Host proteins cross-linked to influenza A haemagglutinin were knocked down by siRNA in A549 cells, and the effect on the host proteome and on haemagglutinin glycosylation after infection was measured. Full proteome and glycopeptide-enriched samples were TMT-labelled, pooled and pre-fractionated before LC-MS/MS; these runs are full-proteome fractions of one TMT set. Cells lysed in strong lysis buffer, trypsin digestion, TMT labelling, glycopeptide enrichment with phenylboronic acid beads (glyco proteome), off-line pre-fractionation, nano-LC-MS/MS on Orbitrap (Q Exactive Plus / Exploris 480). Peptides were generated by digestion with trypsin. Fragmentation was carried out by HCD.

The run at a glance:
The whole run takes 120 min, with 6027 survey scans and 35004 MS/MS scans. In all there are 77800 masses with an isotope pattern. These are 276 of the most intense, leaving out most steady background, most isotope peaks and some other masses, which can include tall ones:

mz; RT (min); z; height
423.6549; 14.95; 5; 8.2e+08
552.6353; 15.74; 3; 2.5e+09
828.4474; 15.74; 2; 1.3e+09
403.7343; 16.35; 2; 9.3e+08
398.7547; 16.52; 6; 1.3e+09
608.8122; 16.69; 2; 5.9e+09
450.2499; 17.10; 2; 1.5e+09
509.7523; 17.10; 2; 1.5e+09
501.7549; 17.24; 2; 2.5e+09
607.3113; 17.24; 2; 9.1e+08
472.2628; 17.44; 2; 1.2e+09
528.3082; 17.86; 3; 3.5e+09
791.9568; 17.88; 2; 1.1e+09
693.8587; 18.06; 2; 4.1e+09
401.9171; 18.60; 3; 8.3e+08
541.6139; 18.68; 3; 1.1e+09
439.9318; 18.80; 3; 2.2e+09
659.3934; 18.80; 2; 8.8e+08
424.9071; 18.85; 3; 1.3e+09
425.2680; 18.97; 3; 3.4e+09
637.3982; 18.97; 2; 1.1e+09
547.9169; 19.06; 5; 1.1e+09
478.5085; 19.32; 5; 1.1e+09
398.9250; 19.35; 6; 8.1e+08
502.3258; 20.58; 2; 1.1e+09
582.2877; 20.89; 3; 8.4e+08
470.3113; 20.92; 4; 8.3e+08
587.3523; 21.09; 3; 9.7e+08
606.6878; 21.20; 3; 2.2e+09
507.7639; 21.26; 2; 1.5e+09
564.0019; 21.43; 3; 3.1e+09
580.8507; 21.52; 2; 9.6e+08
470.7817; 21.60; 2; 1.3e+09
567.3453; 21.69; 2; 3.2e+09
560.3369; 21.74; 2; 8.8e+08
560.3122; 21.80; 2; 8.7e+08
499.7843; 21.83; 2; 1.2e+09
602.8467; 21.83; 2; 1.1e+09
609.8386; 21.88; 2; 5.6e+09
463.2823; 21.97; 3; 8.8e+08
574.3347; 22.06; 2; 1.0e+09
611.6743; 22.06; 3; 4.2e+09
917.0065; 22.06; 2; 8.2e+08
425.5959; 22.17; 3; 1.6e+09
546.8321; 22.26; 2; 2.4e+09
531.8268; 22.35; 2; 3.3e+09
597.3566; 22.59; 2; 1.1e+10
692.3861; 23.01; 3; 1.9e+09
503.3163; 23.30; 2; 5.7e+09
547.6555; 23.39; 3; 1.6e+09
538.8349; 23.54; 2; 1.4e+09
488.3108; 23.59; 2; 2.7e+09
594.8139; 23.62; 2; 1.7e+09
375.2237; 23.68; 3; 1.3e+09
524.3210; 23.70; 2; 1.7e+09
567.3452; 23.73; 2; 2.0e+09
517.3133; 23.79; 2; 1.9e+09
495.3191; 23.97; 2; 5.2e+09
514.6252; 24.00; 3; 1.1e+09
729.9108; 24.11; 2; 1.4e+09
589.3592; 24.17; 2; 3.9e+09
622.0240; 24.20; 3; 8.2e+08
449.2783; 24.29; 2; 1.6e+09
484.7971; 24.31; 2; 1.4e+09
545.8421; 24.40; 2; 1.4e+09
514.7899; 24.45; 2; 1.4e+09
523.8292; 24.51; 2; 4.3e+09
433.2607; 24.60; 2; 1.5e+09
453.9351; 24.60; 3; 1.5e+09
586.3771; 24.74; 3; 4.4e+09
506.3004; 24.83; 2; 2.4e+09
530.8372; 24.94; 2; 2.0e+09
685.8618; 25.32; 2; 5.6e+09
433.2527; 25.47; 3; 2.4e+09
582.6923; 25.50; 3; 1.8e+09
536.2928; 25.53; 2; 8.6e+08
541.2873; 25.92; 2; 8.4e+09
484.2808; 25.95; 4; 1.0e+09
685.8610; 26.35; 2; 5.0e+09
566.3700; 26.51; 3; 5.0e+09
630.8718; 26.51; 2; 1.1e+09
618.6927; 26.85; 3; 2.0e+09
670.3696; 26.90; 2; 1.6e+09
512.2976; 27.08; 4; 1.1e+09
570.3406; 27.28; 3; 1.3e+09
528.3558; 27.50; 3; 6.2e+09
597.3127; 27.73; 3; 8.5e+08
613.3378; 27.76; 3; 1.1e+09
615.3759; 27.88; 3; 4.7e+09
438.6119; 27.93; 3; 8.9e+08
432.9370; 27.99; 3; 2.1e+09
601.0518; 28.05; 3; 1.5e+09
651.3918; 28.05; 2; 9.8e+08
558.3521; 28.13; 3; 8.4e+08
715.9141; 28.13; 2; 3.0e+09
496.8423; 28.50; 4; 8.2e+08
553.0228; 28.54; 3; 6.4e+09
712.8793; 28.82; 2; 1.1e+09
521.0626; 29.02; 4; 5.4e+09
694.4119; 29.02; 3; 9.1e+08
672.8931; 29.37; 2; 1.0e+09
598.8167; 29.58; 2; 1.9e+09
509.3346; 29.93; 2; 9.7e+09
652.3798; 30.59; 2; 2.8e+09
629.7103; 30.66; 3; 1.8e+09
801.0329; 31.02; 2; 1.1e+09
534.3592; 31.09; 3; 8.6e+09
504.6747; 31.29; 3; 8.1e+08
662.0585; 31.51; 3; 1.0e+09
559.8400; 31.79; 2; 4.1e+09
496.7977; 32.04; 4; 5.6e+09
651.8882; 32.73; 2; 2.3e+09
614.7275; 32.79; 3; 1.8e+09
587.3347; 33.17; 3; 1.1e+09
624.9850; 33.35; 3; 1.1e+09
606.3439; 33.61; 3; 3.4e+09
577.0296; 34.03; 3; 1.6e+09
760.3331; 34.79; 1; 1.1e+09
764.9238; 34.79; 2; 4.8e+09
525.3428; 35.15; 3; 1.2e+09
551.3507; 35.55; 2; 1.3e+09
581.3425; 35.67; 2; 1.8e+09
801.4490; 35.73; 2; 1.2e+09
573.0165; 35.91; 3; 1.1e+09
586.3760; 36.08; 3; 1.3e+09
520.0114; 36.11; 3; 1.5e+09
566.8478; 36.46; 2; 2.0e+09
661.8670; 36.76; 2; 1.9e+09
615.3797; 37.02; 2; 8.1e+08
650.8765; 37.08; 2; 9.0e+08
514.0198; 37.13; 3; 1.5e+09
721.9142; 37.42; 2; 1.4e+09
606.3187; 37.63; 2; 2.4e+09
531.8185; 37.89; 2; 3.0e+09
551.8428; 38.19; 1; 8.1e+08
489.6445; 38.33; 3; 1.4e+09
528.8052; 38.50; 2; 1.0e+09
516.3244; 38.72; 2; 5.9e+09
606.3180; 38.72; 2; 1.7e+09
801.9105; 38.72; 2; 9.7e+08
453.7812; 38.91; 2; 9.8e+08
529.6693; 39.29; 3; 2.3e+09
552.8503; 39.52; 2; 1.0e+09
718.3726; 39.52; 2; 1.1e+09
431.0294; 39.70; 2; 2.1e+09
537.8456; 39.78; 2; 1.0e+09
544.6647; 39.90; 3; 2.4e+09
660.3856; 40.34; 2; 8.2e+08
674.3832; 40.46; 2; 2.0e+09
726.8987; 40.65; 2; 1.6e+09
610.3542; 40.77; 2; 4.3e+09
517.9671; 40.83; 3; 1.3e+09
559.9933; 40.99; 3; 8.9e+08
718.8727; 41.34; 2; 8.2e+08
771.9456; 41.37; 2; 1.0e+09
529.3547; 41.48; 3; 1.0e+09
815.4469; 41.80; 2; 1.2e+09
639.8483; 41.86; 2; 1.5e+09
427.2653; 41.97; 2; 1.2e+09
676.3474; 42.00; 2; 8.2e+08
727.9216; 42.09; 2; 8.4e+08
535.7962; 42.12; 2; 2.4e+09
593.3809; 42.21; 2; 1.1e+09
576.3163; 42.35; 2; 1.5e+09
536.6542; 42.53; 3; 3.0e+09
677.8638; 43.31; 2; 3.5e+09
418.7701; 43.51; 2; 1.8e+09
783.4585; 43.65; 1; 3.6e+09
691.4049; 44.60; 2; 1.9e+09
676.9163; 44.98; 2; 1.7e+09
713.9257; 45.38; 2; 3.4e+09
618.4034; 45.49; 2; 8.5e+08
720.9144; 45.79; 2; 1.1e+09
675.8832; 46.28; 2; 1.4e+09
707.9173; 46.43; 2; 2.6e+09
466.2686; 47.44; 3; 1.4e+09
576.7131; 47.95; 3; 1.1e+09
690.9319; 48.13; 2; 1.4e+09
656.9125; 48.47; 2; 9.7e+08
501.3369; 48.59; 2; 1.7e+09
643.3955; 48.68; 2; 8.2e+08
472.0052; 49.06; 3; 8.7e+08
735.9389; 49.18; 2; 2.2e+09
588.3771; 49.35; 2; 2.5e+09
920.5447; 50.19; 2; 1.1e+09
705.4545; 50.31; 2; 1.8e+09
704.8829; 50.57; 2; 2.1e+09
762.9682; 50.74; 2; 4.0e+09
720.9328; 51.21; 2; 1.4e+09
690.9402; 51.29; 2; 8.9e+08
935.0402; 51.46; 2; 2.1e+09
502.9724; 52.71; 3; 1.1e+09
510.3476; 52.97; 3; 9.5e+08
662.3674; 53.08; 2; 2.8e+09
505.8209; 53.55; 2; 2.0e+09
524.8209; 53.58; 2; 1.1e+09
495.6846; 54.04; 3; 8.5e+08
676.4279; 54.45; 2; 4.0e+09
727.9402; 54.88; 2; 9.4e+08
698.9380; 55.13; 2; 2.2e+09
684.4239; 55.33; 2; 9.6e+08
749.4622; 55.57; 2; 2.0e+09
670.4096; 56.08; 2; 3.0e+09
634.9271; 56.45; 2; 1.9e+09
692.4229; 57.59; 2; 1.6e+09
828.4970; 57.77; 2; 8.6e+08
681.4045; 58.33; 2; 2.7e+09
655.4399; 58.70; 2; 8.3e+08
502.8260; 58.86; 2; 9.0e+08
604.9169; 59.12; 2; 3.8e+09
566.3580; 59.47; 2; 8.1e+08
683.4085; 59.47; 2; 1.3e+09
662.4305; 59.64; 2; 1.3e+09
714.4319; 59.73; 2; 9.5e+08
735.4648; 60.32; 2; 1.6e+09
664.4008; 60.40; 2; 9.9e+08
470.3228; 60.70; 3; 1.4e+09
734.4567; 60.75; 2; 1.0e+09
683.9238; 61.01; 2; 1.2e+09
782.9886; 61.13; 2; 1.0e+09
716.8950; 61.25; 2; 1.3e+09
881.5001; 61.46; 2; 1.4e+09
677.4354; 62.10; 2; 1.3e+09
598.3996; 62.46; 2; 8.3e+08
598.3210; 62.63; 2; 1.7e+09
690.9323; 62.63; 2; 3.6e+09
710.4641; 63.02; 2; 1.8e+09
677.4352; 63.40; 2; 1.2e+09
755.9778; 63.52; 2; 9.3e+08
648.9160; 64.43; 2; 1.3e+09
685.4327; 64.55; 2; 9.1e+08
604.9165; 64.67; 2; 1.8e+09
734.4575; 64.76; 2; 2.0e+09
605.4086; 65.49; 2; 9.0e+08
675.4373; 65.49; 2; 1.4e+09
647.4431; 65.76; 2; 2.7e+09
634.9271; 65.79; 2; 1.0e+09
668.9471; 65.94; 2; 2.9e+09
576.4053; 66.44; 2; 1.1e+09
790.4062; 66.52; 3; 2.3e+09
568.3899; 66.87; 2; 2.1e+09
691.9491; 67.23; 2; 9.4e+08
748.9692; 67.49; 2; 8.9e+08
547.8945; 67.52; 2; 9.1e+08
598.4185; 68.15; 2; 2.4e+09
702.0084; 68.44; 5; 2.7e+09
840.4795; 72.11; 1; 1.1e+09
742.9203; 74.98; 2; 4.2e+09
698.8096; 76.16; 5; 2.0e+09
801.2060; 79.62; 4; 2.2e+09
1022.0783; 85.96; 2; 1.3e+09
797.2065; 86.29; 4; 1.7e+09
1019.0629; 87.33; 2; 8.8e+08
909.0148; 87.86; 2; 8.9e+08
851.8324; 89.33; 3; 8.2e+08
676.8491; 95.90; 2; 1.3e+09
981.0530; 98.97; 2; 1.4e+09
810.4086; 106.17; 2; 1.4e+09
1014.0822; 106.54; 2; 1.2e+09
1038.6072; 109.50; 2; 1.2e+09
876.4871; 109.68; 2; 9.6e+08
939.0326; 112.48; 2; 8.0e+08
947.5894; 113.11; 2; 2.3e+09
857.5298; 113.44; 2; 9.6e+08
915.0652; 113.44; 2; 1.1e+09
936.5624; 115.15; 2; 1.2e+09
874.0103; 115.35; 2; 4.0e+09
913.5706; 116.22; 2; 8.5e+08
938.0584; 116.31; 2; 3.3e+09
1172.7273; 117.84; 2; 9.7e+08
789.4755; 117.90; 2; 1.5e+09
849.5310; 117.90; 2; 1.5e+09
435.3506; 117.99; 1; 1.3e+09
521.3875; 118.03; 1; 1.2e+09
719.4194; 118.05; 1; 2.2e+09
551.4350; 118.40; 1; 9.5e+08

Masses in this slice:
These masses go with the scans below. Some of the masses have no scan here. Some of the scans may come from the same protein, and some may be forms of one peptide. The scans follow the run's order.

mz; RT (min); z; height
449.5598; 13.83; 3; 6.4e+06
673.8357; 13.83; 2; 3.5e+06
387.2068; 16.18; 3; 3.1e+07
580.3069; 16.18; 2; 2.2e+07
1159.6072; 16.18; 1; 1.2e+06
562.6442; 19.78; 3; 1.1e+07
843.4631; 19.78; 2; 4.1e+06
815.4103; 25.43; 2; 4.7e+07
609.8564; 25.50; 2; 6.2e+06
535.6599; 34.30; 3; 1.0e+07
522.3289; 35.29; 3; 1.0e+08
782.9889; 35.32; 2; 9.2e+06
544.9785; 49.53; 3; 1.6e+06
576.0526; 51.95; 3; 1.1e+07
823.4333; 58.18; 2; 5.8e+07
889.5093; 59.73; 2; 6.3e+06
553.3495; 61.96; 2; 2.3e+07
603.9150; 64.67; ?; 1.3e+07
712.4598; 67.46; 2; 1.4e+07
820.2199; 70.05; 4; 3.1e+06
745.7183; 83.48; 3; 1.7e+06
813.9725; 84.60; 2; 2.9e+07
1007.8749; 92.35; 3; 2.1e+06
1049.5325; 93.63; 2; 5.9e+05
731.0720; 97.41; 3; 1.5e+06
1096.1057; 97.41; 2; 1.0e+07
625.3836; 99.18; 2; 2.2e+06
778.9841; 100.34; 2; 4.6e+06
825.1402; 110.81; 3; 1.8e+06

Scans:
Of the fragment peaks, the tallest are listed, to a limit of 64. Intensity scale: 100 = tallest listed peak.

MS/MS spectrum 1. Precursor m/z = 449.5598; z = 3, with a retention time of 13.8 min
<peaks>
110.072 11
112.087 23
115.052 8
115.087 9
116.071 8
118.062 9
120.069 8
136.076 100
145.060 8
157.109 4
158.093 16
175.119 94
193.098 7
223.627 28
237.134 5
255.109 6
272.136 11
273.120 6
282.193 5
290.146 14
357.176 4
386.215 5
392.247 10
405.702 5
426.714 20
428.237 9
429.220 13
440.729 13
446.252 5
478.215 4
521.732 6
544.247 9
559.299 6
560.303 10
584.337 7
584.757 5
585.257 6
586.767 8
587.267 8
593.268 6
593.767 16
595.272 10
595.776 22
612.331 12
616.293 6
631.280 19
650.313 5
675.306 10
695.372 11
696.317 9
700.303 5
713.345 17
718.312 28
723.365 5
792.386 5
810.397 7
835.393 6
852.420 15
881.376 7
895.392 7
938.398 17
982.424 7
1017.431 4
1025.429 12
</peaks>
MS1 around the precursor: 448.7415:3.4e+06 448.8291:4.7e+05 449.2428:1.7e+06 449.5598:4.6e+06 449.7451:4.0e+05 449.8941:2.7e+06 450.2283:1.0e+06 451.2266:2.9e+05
Peptide call: [TMTpro]-SGYSSDRDR
How sure: very high, 99%
Could also be: nothing close
From: Probable ATP-dependent RNA helicase DDX5 (DDX5, P17844)
Annotated peaks: 112.087 Imm-R-NH3; 136.076 Imm-Y; 157.109 y1-H2O; 158.093 y1-NH3; 175.119 y1; 223.627 y3++; 272.136 y2-H2O; 273.120 y2-NH3; 290.146 y2; 392.247 b1; 428.237 y3-H2O; 429.220 y3-NH3; 446.252 y3; 478.215 y8++; 544.247 y4-NH3; 584.337 a3; 612.331 b3; 631.280 y5-NH3; 718.312 y6-NH3; 881.376 y7-NH3; 938.398 y8-NH3

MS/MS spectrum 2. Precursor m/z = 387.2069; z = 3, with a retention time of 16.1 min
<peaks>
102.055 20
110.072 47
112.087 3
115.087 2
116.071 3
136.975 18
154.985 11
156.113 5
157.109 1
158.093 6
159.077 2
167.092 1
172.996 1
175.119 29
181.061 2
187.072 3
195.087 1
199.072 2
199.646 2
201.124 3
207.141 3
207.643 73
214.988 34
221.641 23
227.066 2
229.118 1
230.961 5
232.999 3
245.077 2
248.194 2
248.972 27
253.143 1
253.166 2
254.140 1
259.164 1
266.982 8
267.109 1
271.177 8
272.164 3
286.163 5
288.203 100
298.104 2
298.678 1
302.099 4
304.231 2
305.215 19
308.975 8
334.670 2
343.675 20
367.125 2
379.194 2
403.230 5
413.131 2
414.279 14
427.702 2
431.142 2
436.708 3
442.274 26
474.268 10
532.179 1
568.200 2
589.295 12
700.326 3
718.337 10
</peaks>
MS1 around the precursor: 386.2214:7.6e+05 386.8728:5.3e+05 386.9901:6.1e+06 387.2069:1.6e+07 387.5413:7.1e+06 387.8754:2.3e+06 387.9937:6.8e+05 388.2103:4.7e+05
Peptide call: [TMTpro]-HEDADIR
How sure: very high, 99%
Could also be: nothing close
From: Beta-glucuronidase (GUSB, P08236)
Annotated peaks: 102.055 Imm-E; 110.072 Imm-H; 112.087 Imm-R-NH3; 157.109 y1-H2O; 158.093 y1-NH3; 159.077 DA-CO internal; 175.119 y1; 187.072 DA internal; 201.124 DI-CO internal; 221.641 b1++; 227.066 ED-H2O internal; 229.118 DI internal; 245.077 ED internal; 271.177 y2-NH3; 286.163 b2++; 288.203 y2; 302.099 DAD internal; 305.215 tag ion; 334.670 b3-H2O++; 343.675 b3++; 379.194 b4++; 403.230 y3; 414.279 a1; 427.702 b5-H2O++; 431.142 EDAD internal; 436.708 b5++; 442.274 b1; 474.268 y4; 589.295 y5; 700.326 y6-H2O; 718.337 y6

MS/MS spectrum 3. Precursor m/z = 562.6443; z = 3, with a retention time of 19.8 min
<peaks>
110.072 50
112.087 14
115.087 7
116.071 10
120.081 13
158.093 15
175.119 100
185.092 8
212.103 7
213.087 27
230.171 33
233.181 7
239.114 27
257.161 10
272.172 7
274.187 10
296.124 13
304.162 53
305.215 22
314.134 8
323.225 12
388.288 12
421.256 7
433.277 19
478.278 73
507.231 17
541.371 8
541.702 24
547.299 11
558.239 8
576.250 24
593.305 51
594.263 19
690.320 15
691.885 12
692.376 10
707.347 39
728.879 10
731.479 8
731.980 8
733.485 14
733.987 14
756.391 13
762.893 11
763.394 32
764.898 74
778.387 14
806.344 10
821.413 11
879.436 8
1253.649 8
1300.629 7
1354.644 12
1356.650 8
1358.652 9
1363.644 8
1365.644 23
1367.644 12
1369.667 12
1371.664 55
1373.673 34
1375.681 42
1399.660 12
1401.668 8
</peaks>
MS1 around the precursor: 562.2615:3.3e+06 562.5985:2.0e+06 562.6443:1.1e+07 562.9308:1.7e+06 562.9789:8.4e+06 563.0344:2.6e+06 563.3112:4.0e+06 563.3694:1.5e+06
Peptide call: [TMTpro]-QC[Carbamidomethyl]VEK[TMTpro]EER
How sure: very high, 99%
Could also be: nothing close
From: Structural maintenance of chromosomes protein 6 (SMC6, Q96SB8)
Annotated peaks: 112.087 Imm-R-NH3; 158.093 y1-NH3; 175.119 y1; 304.162 y2; 305.215 tag ion; 433.277 b1; 593.305 b2; 691.885 b6++; 692.376 b3; 821.413 b4; 1253.649 y7

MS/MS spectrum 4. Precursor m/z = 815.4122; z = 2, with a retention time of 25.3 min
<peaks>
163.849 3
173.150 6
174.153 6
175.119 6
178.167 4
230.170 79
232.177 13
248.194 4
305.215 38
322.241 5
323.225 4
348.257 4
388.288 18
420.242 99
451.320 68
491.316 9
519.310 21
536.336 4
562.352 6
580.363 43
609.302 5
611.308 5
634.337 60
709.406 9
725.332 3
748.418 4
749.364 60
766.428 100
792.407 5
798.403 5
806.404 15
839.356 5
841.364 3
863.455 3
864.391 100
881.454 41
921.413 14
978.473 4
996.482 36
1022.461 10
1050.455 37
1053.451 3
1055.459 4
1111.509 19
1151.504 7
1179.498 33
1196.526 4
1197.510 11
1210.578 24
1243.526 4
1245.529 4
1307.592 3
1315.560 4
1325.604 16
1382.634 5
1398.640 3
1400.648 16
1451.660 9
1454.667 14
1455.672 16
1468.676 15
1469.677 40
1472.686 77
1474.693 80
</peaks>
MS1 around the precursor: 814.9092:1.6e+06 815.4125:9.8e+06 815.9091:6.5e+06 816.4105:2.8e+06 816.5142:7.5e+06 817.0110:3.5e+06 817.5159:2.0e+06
Peptide call: [TMTpro]-DVDDDGEEK[TMTpro]
How sure: very high, 99%
Could also be: nothing close
From: ATP-binding cassette sub-family F member 1 (ABCF1, Q8NE71)
Annotated peaks: 305.215 tag ion; 420.242 b1; 451.320 y1; 491.316 a2; 519.310 b2; 562.352 y2-H2O; 580.363 y2; 634.337 b3; 709.406 y3; 748.418 y4-H2O; 749.364 b4; 766.428 y4; 806.404 precursor-H2O++; 864.391 b5; 881.454 y5; 921.413 b6; 978.473 y6-H2O; 996.482 y6; 1022.461 a7; 1050.455 b7; 1111.509 y7; 1151.504 a8; 1179.498 b8; 1210.578 y8

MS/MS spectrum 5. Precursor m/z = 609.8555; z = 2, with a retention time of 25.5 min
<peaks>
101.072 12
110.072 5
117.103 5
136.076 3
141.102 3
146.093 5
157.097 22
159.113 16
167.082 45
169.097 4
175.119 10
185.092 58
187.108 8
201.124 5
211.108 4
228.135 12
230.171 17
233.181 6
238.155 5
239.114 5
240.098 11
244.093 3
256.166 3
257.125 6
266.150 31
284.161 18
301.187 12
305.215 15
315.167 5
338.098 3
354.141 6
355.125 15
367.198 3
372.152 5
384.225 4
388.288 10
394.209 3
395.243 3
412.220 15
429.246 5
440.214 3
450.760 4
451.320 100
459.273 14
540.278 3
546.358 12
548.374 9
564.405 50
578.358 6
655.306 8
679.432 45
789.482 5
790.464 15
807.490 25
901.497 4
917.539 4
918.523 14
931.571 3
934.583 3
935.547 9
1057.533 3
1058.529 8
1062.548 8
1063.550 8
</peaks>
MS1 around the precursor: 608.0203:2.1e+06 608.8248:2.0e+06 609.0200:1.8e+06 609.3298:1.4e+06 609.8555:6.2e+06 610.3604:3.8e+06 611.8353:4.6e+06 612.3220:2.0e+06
Peptide call: SLNPQDIK[TMTpro]
How sure: very high, 99%
Could also be: nothing close
From: EH domain-binding protein 1 (EHBP1, Q8NDI1)
Annotated peaks: 101.072 Imm-Q; 201.124 b2; 305.215 tag ion; 315.167 b3; 384.225 a4; 394.209 b4-H2O; 395.243 y4-H2O++; 412.220 b4; 451.320 y1; 540.278 b5; 564.405 y2; 655.306 b6; 679.432 y3; 789.482 y4-H2O; 790.464 y4-NH3; 807.490 y4

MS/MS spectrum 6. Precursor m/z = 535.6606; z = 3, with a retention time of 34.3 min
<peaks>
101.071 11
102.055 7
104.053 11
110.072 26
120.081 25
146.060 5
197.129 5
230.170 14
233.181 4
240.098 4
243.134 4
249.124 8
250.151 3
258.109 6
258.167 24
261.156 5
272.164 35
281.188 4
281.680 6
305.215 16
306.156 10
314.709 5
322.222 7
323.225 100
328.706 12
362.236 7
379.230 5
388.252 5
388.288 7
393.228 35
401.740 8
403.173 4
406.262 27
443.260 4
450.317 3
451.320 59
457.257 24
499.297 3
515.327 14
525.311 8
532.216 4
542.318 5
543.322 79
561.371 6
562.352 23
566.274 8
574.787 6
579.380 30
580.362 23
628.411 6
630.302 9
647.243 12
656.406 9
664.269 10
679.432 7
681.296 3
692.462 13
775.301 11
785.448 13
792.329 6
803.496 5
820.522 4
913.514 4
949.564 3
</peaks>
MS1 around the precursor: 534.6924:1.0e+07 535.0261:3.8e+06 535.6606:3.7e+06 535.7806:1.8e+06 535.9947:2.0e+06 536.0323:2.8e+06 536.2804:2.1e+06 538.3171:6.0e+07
Peptide call: [TMTpro]-THIEQIQK[TMTpro]
How sure: very high, 99%
Could also be: nothing close
From: Protein SCAF11 (SCAF11, Q99590)
Annotated peaks: 101.071 Imm-Q; 102.055 Imm-E; 110.072 Imm-H; 240.098 EQ-H2O internal; 243.134 IE internal; 258.109 EQ internal; 272.164 b2++; 281.680 y2-NH3++; 305.215 tag ion; 328.706 b3++; 393.228 b4++; 406.262 b1; 451.320 y1; 457.257 b5++; 515.327 a2; 525.311 b2-H2O; 543.322 b2; 561.371 y2-H2O; 562.352 y2-NH3; 579.380 y2; 628.411 a3; 656.406 b3; 692.462 y3; 785.448 b4; 803.496 y4-NH3; 820.522 y4; 913.514 b5; 949.564 y5

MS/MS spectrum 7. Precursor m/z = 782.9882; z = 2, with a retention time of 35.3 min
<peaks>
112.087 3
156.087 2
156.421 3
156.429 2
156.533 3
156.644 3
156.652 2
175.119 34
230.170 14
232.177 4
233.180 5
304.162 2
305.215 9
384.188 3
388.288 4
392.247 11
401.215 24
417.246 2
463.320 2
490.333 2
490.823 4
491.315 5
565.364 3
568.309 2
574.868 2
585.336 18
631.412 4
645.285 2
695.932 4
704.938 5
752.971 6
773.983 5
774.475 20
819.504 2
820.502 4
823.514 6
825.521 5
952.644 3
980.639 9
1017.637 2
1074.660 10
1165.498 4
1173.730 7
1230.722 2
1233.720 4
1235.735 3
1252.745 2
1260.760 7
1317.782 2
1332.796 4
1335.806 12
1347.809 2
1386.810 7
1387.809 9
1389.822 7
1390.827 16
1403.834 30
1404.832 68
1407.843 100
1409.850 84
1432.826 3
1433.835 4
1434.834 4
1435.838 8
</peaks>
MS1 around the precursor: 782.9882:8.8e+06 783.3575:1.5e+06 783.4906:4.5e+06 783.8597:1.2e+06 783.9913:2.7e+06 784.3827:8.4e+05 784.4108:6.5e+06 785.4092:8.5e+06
Peptide call: [TMTpro]-SVGK[TMTpro]PALER
How sure: very high, 99%
Could also be: nothing close
From: Dipeptidyl peptidase 3 (DPP3, Q9NY33)
Annotated peaks: 112.087 Imm-R-NH3; 175.119 y1; 304.162 y2; 305.215 tag ion; 392.247 b1; 417.246 y3; 463.320 a2; 490.823 b4++; 491.315 b2; 568.309 y5-NH3; 574.868 b6++; 585.336 y5; 631.412 b7++; 695.932 b8++; 773.983 precursor-H2O++; 774.475 precursor-NH3++; 952.644 a4; 980.639 b4; 1017.637 y6; 1074.660 y7; 1173.730 y8

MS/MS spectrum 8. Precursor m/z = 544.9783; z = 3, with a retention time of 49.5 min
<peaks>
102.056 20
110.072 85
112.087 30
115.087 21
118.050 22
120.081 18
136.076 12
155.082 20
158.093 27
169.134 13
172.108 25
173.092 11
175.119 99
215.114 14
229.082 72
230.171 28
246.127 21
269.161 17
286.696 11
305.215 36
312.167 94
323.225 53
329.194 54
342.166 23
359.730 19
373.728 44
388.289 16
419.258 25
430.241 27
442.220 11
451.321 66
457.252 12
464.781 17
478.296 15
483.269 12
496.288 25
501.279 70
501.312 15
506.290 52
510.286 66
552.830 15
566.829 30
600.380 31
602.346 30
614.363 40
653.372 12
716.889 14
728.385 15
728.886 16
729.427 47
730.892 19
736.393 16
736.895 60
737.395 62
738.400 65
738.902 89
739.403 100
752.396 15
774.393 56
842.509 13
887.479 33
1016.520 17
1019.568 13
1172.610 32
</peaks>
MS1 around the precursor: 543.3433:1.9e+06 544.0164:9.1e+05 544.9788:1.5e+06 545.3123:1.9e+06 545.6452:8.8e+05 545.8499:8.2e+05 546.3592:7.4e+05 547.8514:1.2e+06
Peptide call: [TMTpro]-RGVEIC[Carbamidomethyl]IATPGR
How sure: very high, 99%
Could also be: nothing close
From: Probable ATP-dependent RNA helicase DDX5 (DDX5, P17844) (or a close relative)
Annotated peaks: 102.056 Imm-E; 112.087 Imm-R-NH3; 155.082 PG internal; 158.093 y1-NH3; 173.092 AT internal; 175.119 y1; 215.114 y2-NH3; 305.215 tag ion; 312.167 y3-NH3; 329.194 y3; 373.728 b4++; 430.241 y4; 483.269 y5-H2O; 501.279 y5; 501.312 b2-NH3; 510.286 b6++; 566.829 b7++; 600.380 b3-NH3; 602.346 b8++; 614.363 y6; 729.427 b4-NH3; 774.393 y7; 842.509 b5-NH3; 887.479 y8; 1016.520 y9; 1019.568 b6; 1172.610 y11

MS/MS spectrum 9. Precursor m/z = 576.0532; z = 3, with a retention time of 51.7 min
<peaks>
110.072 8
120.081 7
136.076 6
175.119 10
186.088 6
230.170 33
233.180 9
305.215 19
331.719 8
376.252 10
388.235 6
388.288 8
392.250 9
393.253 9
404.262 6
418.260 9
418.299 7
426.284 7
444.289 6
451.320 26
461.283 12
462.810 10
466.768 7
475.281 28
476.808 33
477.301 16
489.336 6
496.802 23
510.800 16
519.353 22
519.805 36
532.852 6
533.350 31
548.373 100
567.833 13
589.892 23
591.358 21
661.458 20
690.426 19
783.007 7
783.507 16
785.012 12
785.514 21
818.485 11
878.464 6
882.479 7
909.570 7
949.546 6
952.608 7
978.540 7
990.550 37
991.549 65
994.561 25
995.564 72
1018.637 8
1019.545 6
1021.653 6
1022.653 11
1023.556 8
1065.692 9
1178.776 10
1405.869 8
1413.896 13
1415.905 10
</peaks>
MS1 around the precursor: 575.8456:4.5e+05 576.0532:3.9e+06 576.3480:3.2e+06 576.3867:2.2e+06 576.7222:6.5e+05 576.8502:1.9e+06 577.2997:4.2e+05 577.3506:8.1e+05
Peptide call: [TMTpro]-K[TMTpro]NTILPK[TMTpro]
How sure: very high, 99%
Could also be: nothing close
From: Small ribosomal subunit protein uS14m (MRPS14, O60783)
Annotated peaks: 305.215 tag ion; 426.284 b2++; 451.320 y1; 476.808 b3++; 533.350 b4++; 548.373 y2; 589.892 b5++; 661.458 y3; 952.608 b3; 1065.692 b4; 1178.776 b5

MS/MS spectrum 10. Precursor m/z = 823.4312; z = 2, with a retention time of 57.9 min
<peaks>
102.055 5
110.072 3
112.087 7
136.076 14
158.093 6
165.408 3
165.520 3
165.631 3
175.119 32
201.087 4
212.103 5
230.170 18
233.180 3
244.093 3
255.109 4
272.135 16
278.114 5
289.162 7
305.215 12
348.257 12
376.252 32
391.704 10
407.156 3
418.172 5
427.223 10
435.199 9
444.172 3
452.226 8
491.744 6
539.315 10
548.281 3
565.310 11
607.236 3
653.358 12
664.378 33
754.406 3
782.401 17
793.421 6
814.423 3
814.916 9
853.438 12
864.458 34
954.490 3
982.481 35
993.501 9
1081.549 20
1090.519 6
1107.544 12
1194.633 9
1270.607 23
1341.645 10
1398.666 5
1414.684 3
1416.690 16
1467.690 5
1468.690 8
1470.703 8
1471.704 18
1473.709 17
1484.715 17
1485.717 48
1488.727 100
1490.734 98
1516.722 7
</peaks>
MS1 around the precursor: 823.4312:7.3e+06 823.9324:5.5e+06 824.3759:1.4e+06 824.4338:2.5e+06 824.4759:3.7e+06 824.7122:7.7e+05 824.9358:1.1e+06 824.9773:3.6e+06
Peptide call: [TMTpro]-AYNEAEVLYNR
How sure: very high, 99%
Could also be: nothing close
From: Structural maintenance of chromosomes protein 6 (SMC6, Q96SB8)
Annotated peaks: 102.055 Imm-E; 112.087 Imm-R-NH3; 136.076 Imm-Y; 158.093 y1-NH3; 175.119 y1; 201.087 EA internal; 244.093 NE internal; 272.135 y2-NH3; 278.114 YN internal; 289.162 y2; 305.215 tag ion; 348.257 a1; 376.252 b1; 407.156 YNE internal; 435.199 y3-NH3; 444.172 NEAE internal; 452.226 y3; 539.315 b2; 548.281 y4-NH3; 565.310 y4; 653.358 b3; 664.378 y5; 754.406 a4; 782.401 b4; 793.421 y6; 814.423 precursor-H2O++; 814.916 precursor-NH3++; 853.438 b5; 864.458 y7; 954.490 a6; 982.481 b6; 993.501 y8; 1081.549 b7; 1090.519 y9-NH3; 1107.544 y9; 1194.633 b8; 1270.607 y10

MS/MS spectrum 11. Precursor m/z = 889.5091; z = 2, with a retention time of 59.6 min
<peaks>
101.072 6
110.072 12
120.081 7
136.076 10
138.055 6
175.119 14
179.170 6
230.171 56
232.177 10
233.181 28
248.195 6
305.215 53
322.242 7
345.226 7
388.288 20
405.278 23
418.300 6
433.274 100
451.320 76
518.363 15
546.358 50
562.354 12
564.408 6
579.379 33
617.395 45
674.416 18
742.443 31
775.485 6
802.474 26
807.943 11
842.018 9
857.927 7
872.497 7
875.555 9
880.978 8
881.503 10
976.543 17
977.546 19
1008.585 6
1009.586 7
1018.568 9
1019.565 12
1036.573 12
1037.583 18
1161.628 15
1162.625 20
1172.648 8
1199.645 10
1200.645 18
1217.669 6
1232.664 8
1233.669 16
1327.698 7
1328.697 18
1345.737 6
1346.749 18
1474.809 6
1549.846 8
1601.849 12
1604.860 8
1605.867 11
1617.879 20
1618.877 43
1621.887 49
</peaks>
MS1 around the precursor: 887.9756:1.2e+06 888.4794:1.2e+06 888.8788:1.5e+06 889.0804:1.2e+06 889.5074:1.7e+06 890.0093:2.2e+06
Peptide call: [TMTpro]-QLAGQSFYQK[TMTpro]
How sure: very high, 99%
Could also be: nothing close
From: Filamin-binding LIM protein 1 (FBLIM1, Q8WUP2)
Annotated peaks: 101.072 Imm-Q; 120.081 Imm-F; 136.076 Imm-Y; 305.215 tag ion; 405.278 a1; 433.274 b1; 451.320 y1; 518.363 a2; 546.358 b2; 562.354 y2-NH3; 579.379 y2; 617.395 b3; 674.416 b4; 742.443 y3; 802.474 b5; 976.543 y5; 977.546 y5 13C; 1008.585 a7; 1009.586 a7 13C; 1018.568 b7-H2O; 1036.573 b7; 1161.628 y7; 1162.625 y7 13C; 1199.645 b8; 1232.664 y8; 1327.698 b9; 1345.737 y9

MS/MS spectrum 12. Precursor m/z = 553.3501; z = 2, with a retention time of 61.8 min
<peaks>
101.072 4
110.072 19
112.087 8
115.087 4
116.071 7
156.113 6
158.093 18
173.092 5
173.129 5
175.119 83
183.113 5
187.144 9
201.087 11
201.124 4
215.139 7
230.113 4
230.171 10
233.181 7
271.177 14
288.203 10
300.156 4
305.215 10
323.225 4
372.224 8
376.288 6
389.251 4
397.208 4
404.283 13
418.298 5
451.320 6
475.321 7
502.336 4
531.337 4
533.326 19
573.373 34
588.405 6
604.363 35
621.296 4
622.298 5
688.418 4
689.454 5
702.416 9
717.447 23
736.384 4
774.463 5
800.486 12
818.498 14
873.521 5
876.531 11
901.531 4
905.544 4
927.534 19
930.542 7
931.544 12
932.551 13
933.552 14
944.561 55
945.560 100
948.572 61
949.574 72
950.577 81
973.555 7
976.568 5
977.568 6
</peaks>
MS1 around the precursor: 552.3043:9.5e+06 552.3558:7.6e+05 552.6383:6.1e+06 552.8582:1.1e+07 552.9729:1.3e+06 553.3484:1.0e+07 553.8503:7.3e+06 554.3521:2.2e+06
Peptide call: [TMTpro]-VEALTLR
How sure: very high, 99%
Could also be: nothing close
From: GPI-anchor transamidase component GPAA1 (GPAA1, O43292)
Annotated peaks: 112.087 Imm-R-NH3; 158.093 y1-NH3; 175.119 y1; 271.177 y2-NH3; 288.203 y2; 305.215 tag ion; 372.224 y3-NH3; 376.288 a1; 389.251 y3; 404.283 b1; 502.336 y4; 533.326 b2; 573.373 y5; 604.363 b3; 689.454 a4; 702.416 y6; 717.447 b4; 800.486 b5-H2O; 818.498 b5

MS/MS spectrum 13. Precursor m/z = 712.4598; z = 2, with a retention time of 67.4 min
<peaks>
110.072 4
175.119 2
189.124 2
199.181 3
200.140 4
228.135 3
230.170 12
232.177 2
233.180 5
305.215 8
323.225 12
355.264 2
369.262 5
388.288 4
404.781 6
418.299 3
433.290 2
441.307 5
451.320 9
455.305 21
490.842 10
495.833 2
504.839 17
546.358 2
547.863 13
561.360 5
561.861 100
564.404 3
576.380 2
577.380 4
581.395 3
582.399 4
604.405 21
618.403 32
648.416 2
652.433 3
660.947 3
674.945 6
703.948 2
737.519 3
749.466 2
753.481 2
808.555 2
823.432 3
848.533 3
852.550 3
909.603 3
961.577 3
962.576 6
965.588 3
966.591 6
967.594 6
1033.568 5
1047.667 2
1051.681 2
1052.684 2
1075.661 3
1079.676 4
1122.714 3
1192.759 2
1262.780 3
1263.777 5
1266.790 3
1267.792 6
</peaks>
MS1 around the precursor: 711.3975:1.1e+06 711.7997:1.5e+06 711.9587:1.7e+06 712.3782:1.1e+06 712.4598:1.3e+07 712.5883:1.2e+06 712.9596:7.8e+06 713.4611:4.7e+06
Peptide call: [TMTpro]-LQVALGSK[TMTpro]
How sure: high, 90%
Could also be: nothing close
From: Toll-like receptor 3 (TLR3, O15455)
Annotated peaks: 305.215 tag ion; 418.299 b1; 451.320 y1; 546.358 b2; 703.948 precursor-NH3++

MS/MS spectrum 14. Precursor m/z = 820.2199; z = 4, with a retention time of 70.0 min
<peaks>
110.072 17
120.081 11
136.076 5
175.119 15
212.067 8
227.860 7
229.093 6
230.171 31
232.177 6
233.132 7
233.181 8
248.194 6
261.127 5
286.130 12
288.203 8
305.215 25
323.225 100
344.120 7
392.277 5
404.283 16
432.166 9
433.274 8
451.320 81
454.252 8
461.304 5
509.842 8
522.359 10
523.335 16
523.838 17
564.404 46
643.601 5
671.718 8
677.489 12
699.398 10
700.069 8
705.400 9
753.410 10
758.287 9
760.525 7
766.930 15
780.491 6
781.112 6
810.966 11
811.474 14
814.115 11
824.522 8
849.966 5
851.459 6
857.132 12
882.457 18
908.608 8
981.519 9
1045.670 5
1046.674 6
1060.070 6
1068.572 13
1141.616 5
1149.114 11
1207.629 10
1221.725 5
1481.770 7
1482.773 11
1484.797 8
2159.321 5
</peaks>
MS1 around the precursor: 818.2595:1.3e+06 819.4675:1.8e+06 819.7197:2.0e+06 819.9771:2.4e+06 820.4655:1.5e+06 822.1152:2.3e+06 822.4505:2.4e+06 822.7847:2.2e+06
Peptide call: not identified

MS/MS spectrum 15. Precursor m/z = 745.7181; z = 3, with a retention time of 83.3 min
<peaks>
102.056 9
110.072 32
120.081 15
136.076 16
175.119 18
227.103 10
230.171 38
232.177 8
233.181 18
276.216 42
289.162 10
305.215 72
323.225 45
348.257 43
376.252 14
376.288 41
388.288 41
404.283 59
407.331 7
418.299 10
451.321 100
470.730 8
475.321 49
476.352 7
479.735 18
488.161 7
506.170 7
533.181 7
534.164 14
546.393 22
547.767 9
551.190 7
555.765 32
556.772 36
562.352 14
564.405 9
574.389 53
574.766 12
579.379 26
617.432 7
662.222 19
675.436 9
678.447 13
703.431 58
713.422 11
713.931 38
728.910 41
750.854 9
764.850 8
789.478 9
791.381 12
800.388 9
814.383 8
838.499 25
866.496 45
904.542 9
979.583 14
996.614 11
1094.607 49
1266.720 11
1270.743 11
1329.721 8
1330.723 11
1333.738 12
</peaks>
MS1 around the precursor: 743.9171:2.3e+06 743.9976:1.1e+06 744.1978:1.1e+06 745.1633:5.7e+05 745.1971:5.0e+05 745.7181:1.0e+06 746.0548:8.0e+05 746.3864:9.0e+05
Peptide call: no reliable match

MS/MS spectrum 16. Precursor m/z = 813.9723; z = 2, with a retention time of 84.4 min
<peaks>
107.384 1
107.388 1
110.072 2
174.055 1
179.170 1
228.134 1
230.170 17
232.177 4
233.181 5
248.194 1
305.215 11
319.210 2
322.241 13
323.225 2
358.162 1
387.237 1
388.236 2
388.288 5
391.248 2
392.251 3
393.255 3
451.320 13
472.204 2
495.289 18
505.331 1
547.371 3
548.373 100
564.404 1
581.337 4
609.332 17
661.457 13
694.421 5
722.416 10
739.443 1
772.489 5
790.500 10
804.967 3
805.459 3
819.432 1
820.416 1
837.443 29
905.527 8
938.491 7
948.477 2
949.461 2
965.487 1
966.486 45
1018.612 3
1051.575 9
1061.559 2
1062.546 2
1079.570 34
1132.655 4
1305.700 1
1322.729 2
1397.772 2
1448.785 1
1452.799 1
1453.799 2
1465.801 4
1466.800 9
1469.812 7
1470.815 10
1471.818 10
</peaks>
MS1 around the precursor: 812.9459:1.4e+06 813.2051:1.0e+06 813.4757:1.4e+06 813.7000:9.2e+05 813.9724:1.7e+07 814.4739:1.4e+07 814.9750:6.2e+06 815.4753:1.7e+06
Peptide call: [TMTpro]-W[Trp->Kynurenin]NLDELPK[TMTpro]
How sure: high, 90%
Could also be: nothing close
From: Probable ATP-dependent RNA helicase DDX5 (DDX5, P17844)
Annotated peaks: 228.134 NL internal; 305.215 tag ion; 358.162 LDE internal; 387.237 y4-NH3++; 451.320 y1; 472.204 NLDE internal; 495.289 b1; 548.373 y2; 581.337 a2; 609.332 b2; 661.457 y3; 694.421 a3; 722.416 b3; 772.489 y4-H2O; 790.500 y4; 804.967 precursor-H2O++; 805.459 precursor-NH3++; 819.432 b4-H2O; 820.416 b4-NH3; 837.443 b4; 905.527 y5; 938.491 a5; 948.477 b5-H2O; 949.461 b5-NH3; 966.486 b5; 1018.612 y6; 1051.575 a6; 1061.559 b6-H2O; 1062.546 b6-NH3; 1079.570 b6; 1132.655 y7

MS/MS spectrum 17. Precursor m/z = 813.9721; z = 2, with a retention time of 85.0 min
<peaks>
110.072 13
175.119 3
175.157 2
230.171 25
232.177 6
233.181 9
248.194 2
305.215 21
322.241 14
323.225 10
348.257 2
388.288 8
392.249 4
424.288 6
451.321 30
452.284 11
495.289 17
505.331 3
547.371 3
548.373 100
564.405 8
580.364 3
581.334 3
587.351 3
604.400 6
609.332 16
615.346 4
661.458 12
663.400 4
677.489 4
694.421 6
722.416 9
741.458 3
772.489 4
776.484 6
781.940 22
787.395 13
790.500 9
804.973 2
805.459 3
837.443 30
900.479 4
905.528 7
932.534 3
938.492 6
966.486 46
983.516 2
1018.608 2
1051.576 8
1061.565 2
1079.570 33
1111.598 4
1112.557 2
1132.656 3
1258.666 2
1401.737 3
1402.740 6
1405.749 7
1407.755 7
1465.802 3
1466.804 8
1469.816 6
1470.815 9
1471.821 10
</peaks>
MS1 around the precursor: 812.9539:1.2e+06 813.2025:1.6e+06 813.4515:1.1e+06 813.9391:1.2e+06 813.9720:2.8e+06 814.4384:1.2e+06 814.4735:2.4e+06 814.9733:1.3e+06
Same precursor as scan 16. Shared peaks include that scan's b6, y1, y2, y3, y4, y5, y6 and y7.
Peptide call: [TMTpro]-W[Trp->Kynurenin]NLDELPK[TMTpro]
How sure: high, 90%
Could also be: nothing close
From: Probable ATP-dependent RNA helicase DDX5 (DDX5, P17844)
Annotated peaks: 305.215 tag ion; 451.321 y1; 495.289 b1; 548.373 y2; 581.334 a2; 609.332 b2; 661.458 y3; 694.421 a3; 722.416 b3; 772.489 y4-H2O; 790.500 y4; 804.973 precursor-H2O++; 805.459 precursor-NH3++; 837.443 b4; 905.528 y5; 938.492 a5; 966.486 b5; 1018.608 y6; 1051.576 a6; 1061.565 b6-H2O; 1079.570 b6; 1132.656 y7

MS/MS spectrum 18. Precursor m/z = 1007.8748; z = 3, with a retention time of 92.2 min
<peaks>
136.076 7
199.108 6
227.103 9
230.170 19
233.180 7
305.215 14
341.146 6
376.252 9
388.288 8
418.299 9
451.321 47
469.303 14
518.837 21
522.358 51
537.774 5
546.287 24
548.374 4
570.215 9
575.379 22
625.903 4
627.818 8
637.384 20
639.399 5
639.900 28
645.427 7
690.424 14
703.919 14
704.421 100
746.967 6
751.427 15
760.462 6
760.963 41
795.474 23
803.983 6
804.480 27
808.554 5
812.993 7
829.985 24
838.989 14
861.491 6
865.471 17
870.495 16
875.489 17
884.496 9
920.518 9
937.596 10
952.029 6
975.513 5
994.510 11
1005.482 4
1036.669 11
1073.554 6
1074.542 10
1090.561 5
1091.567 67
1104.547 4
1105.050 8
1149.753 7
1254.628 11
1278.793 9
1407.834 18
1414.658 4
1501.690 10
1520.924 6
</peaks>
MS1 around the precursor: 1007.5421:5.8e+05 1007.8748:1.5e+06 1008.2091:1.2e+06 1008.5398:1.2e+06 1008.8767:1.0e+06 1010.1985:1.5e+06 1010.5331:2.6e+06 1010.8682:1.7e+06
Peptide call: [TMTpro]-AK[TMTpro]EVLEEISC[Carbamidomethyl]YPENNDAK[TMTpro]
How sure: very high, 99%
Could also be: nothing close
From: Peripheral plasma membrane protein CASK (CASK, O14936)
Annotated peaks: 136.076 Imm-Y; 199.108 PE-CO internal; 227.103 PE internal; 305.215 tag ion; 341.146 PEN internal; 376.252 b1; 451.321 y1; 469.303 b3++; 518.837 b4++; 522.358 y2; 537.774 y7-NH3++; 546.287 y7++; 570.215 PENND internal; 575.379 b5++; 627.818 y8++; 637.384 y3; 639.900 b6++; 704.421 b7++; 751.427 y4; 760.963 b8++; 795.474 b9-H2O++; 804.480 b9++; 808.554 b2; 865.471 y5; 875.489 b10-H2O++; 884.496 b10++; 937.596 b3; 994.510 y6; 1036.669 b4; 1073.554 y7-H2O; 1074.542 y7-NH3; 1091.567 y7; 1149.753 b5; 1254.628 y8; 1278.793 b6; 1407.834 b7; 1414.658 y9; 1501.690 y10; 1520.924 b8

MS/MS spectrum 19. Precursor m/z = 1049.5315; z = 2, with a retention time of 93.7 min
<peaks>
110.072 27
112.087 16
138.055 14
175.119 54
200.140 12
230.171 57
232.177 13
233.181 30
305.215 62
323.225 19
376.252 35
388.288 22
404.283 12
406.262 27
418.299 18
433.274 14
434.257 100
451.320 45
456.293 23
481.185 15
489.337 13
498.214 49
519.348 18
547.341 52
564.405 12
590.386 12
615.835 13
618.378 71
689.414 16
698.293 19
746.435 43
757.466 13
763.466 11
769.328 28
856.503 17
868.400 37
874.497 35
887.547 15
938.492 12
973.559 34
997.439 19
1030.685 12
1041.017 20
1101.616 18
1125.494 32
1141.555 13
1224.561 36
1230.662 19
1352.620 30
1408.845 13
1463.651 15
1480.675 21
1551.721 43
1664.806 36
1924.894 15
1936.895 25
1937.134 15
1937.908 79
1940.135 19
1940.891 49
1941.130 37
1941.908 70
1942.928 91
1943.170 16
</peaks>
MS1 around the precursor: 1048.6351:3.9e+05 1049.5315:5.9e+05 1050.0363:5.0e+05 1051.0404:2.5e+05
Peptide call: [TMTpro]-ELAQQVQQ[Deamidated]VAAEYC[Carbamidomethyl]R
How sure: very high, 99%
Could also be: nothing close
From: Probable ATP-dependent RNA helicase DDX5 (DDX5, P17844)
Annotated peaks: 112.087 Imm-R-NH3; 175.119 y1; 305.215 tag ion; 406.262 a1; 434.257 b1; 481.185 y3-NH3; 498.214 y3; 519.348 a2; 547.341 b2; 590.386 a3; 618.378 b3; 698.293 y5; 746.435 b4; 769.328 y6; 868.400 y7; 874.497 b5; 973.559 b6; 997.439 y8; 1041.017 precursor-NH3++; 1101.616 b7; 1125.494 y9; 1224.561 y10; 1230.662 b8; 1352.620 y11; 1463.651 y12-NH3; 1480.675 y12; 1551.721 y13; 1664.806 y14

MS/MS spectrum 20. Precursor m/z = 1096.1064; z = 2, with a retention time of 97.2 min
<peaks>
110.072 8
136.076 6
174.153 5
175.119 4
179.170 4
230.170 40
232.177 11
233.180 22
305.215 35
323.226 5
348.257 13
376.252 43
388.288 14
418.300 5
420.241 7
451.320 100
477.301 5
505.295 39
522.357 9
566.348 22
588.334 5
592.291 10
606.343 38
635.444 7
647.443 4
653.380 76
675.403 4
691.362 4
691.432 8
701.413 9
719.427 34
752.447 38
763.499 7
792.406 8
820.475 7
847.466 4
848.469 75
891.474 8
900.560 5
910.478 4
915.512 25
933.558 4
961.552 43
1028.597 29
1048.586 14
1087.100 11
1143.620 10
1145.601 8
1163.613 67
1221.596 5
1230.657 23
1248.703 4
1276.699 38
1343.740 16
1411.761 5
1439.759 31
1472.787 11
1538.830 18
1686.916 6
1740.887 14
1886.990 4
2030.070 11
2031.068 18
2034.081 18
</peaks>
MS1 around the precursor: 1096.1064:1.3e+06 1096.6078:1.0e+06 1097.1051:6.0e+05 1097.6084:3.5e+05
Peptide call: [TMTpro]-AETLELSDLYVSDK[TMTpro]
How sure: very high, 99%
Could also be: nothing close
From: EH domain-binding protein 1 (EHBP1, Q8NDI1)
Annotated peaks: 136.076 Imm-Y; 305.215 tag ion; 348.257 a1; 376.252 b1; 451.320 y1; 477.301 a2; 505.295 b2; 566.348 y2; 588.334 b3-H2O; 606.343 b3; 653.380 y3; 691.432 a4; 701.413 b4-H2O; 719.427 b4; 752.447 y4; 820.475 a5; 848.469 b5; 915.512 y5; 933.558 a6; 961.552 b6; 1028.597 y6; 1048.586 b7; 1087.100 precursor-H2O++; 1143.620 y7; 1145.601 b8-H2O; 1163.613 b8; 1230.657 y8; 1248.703 a9; 1276.699 b9; 1343.740 y9; 1411.761 a10; 1439.759 b10; 1472.787 y10; 1538.830 b11; 1686.916 y12; 1740.887 b13

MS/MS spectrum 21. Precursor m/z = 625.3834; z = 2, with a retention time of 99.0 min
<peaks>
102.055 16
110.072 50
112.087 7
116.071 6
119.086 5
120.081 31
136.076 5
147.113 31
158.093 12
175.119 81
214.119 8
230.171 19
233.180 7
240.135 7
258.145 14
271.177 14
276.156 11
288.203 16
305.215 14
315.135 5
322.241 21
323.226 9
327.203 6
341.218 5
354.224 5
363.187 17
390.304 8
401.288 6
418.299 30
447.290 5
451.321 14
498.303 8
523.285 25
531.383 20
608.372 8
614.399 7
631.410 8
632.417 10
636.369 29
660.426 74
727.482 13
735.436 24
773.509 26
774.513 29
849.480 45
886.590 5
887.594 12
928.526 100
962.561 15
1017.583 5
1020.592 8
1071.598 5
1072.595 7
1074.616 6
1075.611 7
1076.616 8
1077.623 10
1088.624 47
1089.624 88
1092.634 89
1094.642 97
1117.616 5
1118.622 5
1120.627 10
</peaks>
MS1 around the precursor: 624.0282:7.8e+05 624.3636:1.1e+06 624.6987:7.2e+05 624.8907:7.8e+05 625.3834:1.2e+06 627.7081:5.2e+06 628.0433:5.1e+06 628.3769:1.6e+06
Peptide call: [TMTpro]-W[Dioxidation]IVNLIR
How sure: high, 90%
Could also be: nothing close
From: Eukaryotic translation initiation factor 3 subunit E (EIF3E, P60228)
Annotated peaks: 112.087 Imm-R-NH3; 158.093 y1-NH3; 175.119 y1; 271.177 y2-NH3; 288.203 y2; 305.215 tag ion; 327.203 IVN internal; 341.218 NLI internal; 401.288 y3; 498.303 y4-NH3; 523.285 b1; 608.372 a2; 614.399 y5; 636.369 b2; 727.482 y6; 735.436 b3; 849.480 b4; 962.561 b5

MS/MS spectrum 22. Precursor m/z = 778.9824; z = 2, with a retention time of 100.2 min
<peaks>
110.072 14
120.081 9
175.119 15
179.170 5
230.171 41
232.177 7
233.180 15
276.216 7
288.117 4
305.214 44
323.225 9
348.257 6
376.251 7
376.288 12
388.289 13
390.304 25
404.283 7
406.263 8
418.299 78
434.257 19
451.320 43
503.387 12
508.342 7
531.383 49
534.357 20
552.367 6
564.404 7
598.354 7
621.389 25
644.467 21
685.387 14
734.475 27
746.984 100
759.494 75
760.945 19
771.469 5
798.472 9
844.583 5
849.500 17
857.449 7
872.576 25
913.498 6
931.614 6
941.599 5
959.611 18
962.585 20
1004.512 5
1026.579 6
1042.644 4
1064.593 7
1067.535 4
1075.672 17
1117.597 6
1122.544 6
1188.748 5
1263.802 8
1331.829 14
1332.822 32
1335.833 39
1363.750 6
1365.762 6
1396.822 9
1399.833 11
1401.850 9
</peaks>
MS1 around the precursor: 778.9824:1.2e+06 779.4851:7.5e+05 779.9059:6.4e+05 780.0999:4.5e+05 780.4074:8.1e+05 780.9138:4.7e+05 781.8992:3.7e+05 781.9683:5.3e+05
Peptide call: [TMTpro]-LILDLSM[Oxidation]K[TMTpro]
How sure: very high, 99%
Could also be: nothing close
From: Spermine synthase (SMS, P52788)
Annotated peaks: 305.214 tag ion; 390.304 a1; 418.299 b1; 451.320 y1; 503.387 a2; 531.383 b2; 534.357 y2-CH4SO; 598.354 y2; 621.389 y3-CH4SO; 644.467 b3; 685.387 y3; 734.475 y4-CH4SO; 746.984 precursor-CH4SO++; 759.494 b4; 798.472 y4; 844.583 a5; 849.500 y5-CH4SO; 872.576 b5; 913.498 y5; 931.614 a6; 941.599 b6-H2O; 959.611 b6; 962.585 y6-CH4SO; 1026.579 y6; 1042.644 b7-CH4SO; 1075.672 y7-CH4SO

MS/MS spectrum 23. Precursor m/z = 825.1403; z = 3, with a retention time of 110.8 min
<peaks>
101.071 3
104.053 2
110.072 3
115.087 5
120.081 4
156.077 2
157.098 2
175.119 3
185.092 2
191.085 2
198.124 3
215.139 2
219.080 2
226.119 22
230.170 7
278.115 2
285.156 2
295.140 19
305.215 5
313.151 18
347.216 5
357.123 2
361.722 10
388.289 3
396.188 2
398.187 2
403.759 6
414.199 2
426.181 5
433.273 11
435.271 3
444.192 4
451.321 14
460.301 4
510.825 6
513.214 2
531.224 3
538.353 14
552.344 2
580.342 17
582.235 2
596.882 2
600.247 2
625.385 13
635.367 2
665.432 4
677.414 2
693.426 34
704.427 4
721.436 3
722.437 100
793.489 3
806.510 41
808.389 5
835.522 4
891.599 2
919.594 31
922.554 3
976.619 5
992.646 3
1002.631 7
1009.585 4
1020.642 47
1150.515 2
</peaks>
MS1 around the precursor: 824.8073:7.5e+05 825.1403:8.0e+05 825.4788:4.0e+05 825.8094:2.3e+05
Peptide call: [TMTpro]-QFILLTPQSMSSLPSSK[TMTpro] picked at isotope +1
How sure: very high, 98%
Could also be: nothing close
From: Structural maintenance of chromosomes protein 6 (SMC6, Q96SB8)
Annotated peaks: 101.071 Imm-Q; 104.053 Imm-M; 120.081 Imm-F; 157.098 PS-CO internal; 185.092 PS internal; 191.085 SM-CO internal; 198.124 PQ-CO internal; 215.139 LT internal; 219.080 SM internal; 226.119 PQ internal; 295.140 PQS-H2O internal; 305.215 tag ion; 313.151 PQS internal; 361.722 y4++; 414.199 TPQS internal; 433.273 b1; 444.192 PQSM internal; 451.321 y1; 531.224 PQSMS internal; 538.353 y2; 552.344 a2; 580.342 b2; 625.385 y3; 665.432 a3; 693.426 b3; 704.427 y4-H2O; 722.437 y4; 806.510 b4; 835.522 y5; 891.599 a5; 919.594 b5; 922.554 y6; 992.646 a6; 1002.631 b6-H2O; 1009.585 y7; 1020.642 b6

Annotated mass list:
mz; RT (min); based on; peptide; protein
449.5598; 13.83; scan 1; [TMTpro]-SGYSSDRDR; DDX5
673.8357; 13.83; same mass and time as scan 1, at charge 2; [TMTpro]-SGYSSDRDR; DDX5
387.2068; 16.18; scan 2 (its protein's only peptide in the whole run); [TMTpro]-HEDADIR; GUSB (rests on one peptide)
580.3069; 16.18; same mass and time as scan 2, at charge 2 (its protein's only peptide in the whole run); [TMTpro]-HEDADIR; GUSB (rests on one peptide)
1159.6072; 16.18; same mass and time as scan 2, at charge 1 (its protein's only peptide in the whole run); [TMTpro]-HEDADIR; GUSB (rests on one peptide)
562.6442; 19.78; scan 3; [TMTpro]-QC[Carbamidomethyl]VEK[TMTpro]EER; SMC6
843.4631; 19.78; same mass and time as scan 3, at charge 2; [TMTpro]-QC[Carbamidomethyl]VEK[TMTpro]EER; SMC6
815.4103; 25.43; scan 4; [TMTpro]-DVDDDGEEK[TMTpro]; ABCF1
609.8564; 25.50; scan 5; SLNPQDIK[TMTpro]; EHBP1
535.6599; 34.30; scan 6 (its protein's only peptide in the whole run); [TMTpro]-THIEQIQK[TMTpro]; SCAF11 (rests on one peptide)
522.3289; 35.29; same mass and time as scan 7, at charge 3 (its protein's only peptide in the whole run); [TMTpro]-SVGK[TMTpro]PALER; DPP3 (rests on one peptide)
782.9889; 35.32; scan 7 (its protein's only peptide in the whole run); [TMTpro]-SVGK[TMTpro]PALER; DPP3 (rests on one peptide)
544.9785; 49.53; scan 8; [TMTpro]-RGVEIC[Carbamidomethyl]IATPGR; DDX5 (or a close relative)
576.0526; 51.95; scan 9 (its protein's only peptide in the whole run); [TMTpro]-K[TMTpro]NTILPK[TMTpro]; MRPS14 (rests on one peptide)
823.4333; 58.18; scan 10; [TMTpro]-AYNEAEVLYNR; SMC6
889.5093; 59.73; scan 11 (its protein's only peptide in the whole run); [TMTpro]-QLAGQSFYQK[TMTpro]; FBLIM1 (rests on one peptide)
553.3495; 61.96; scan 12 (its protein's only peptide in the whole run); [TMTpro]-VEALTLR; GPAA1 (rests on one peptide)
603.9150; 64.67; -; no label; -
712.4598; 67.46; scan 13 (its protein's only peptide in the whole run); [TMTpro]-LQVALGSK[TMTpro]; TLR3 (rests on one peptide)
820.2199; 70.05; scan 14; no label; -
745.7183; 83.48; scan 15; no label; -
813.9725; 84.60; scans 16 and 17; [TMTpro]-W[Trp->Kynurenin]NLDELPK[TMTpro]; DDX5
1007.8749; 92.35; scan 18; [TMTpro]-AK[TMTpro]EVLEEISC[Carbamidomethyl]YPENNDAK[TMTpro]; CASK
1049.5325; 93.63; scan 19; [TMTpro]-ELAQQVQQ[Deamidated]VAAEYC[Carbamidomethyl]R; DDX5
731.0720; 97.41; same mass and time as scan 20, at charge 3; [TMTpro]-AETLELSDLYVSDK[TMTpro]; EHBP1
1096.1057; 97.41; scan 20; [TMTpro]-AETLELSDLYVSDK[TMTpro]; EHBP1
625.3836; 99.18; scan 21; [TMTpro]-W[Dioxidation]IVNLIR; EIF3E
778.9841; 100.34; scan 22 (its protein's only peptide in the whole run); [TMTpro]-LILDLSM[Oxidation]K[TMTpro]; SMS (rests on one peptide)
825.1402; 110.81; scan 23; [TMTpro]-QFILLTPQSMSSLPSSK[TMTpro] picked at isotope +1; SMC6

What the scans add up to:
- Scans 1, 8, 16, 17 and 19: 4 peptides of Probable ATP-dependent RNA helicase DDX5 (DDX5, P17844). These scans cover residues 2-10, 46-53, 178-192 and 216-227 of its 614 residues. 1 of the peptides could also come from a close relative.
- Scans 3, 10 and 23: 3 peptides of Structural maintenance of chromosomes protein 6 (SMC6, Q96SB8). These scans cover residues 250-257, 359-369 and 1044-1060 of its 1091 residues.
- Scans 5 and 20: 2 peptides of EH domain-binding protein 1 (EHBP1, Q8NDI1). These scans cover residues 494-501 and 692-705 of its 1231 residues.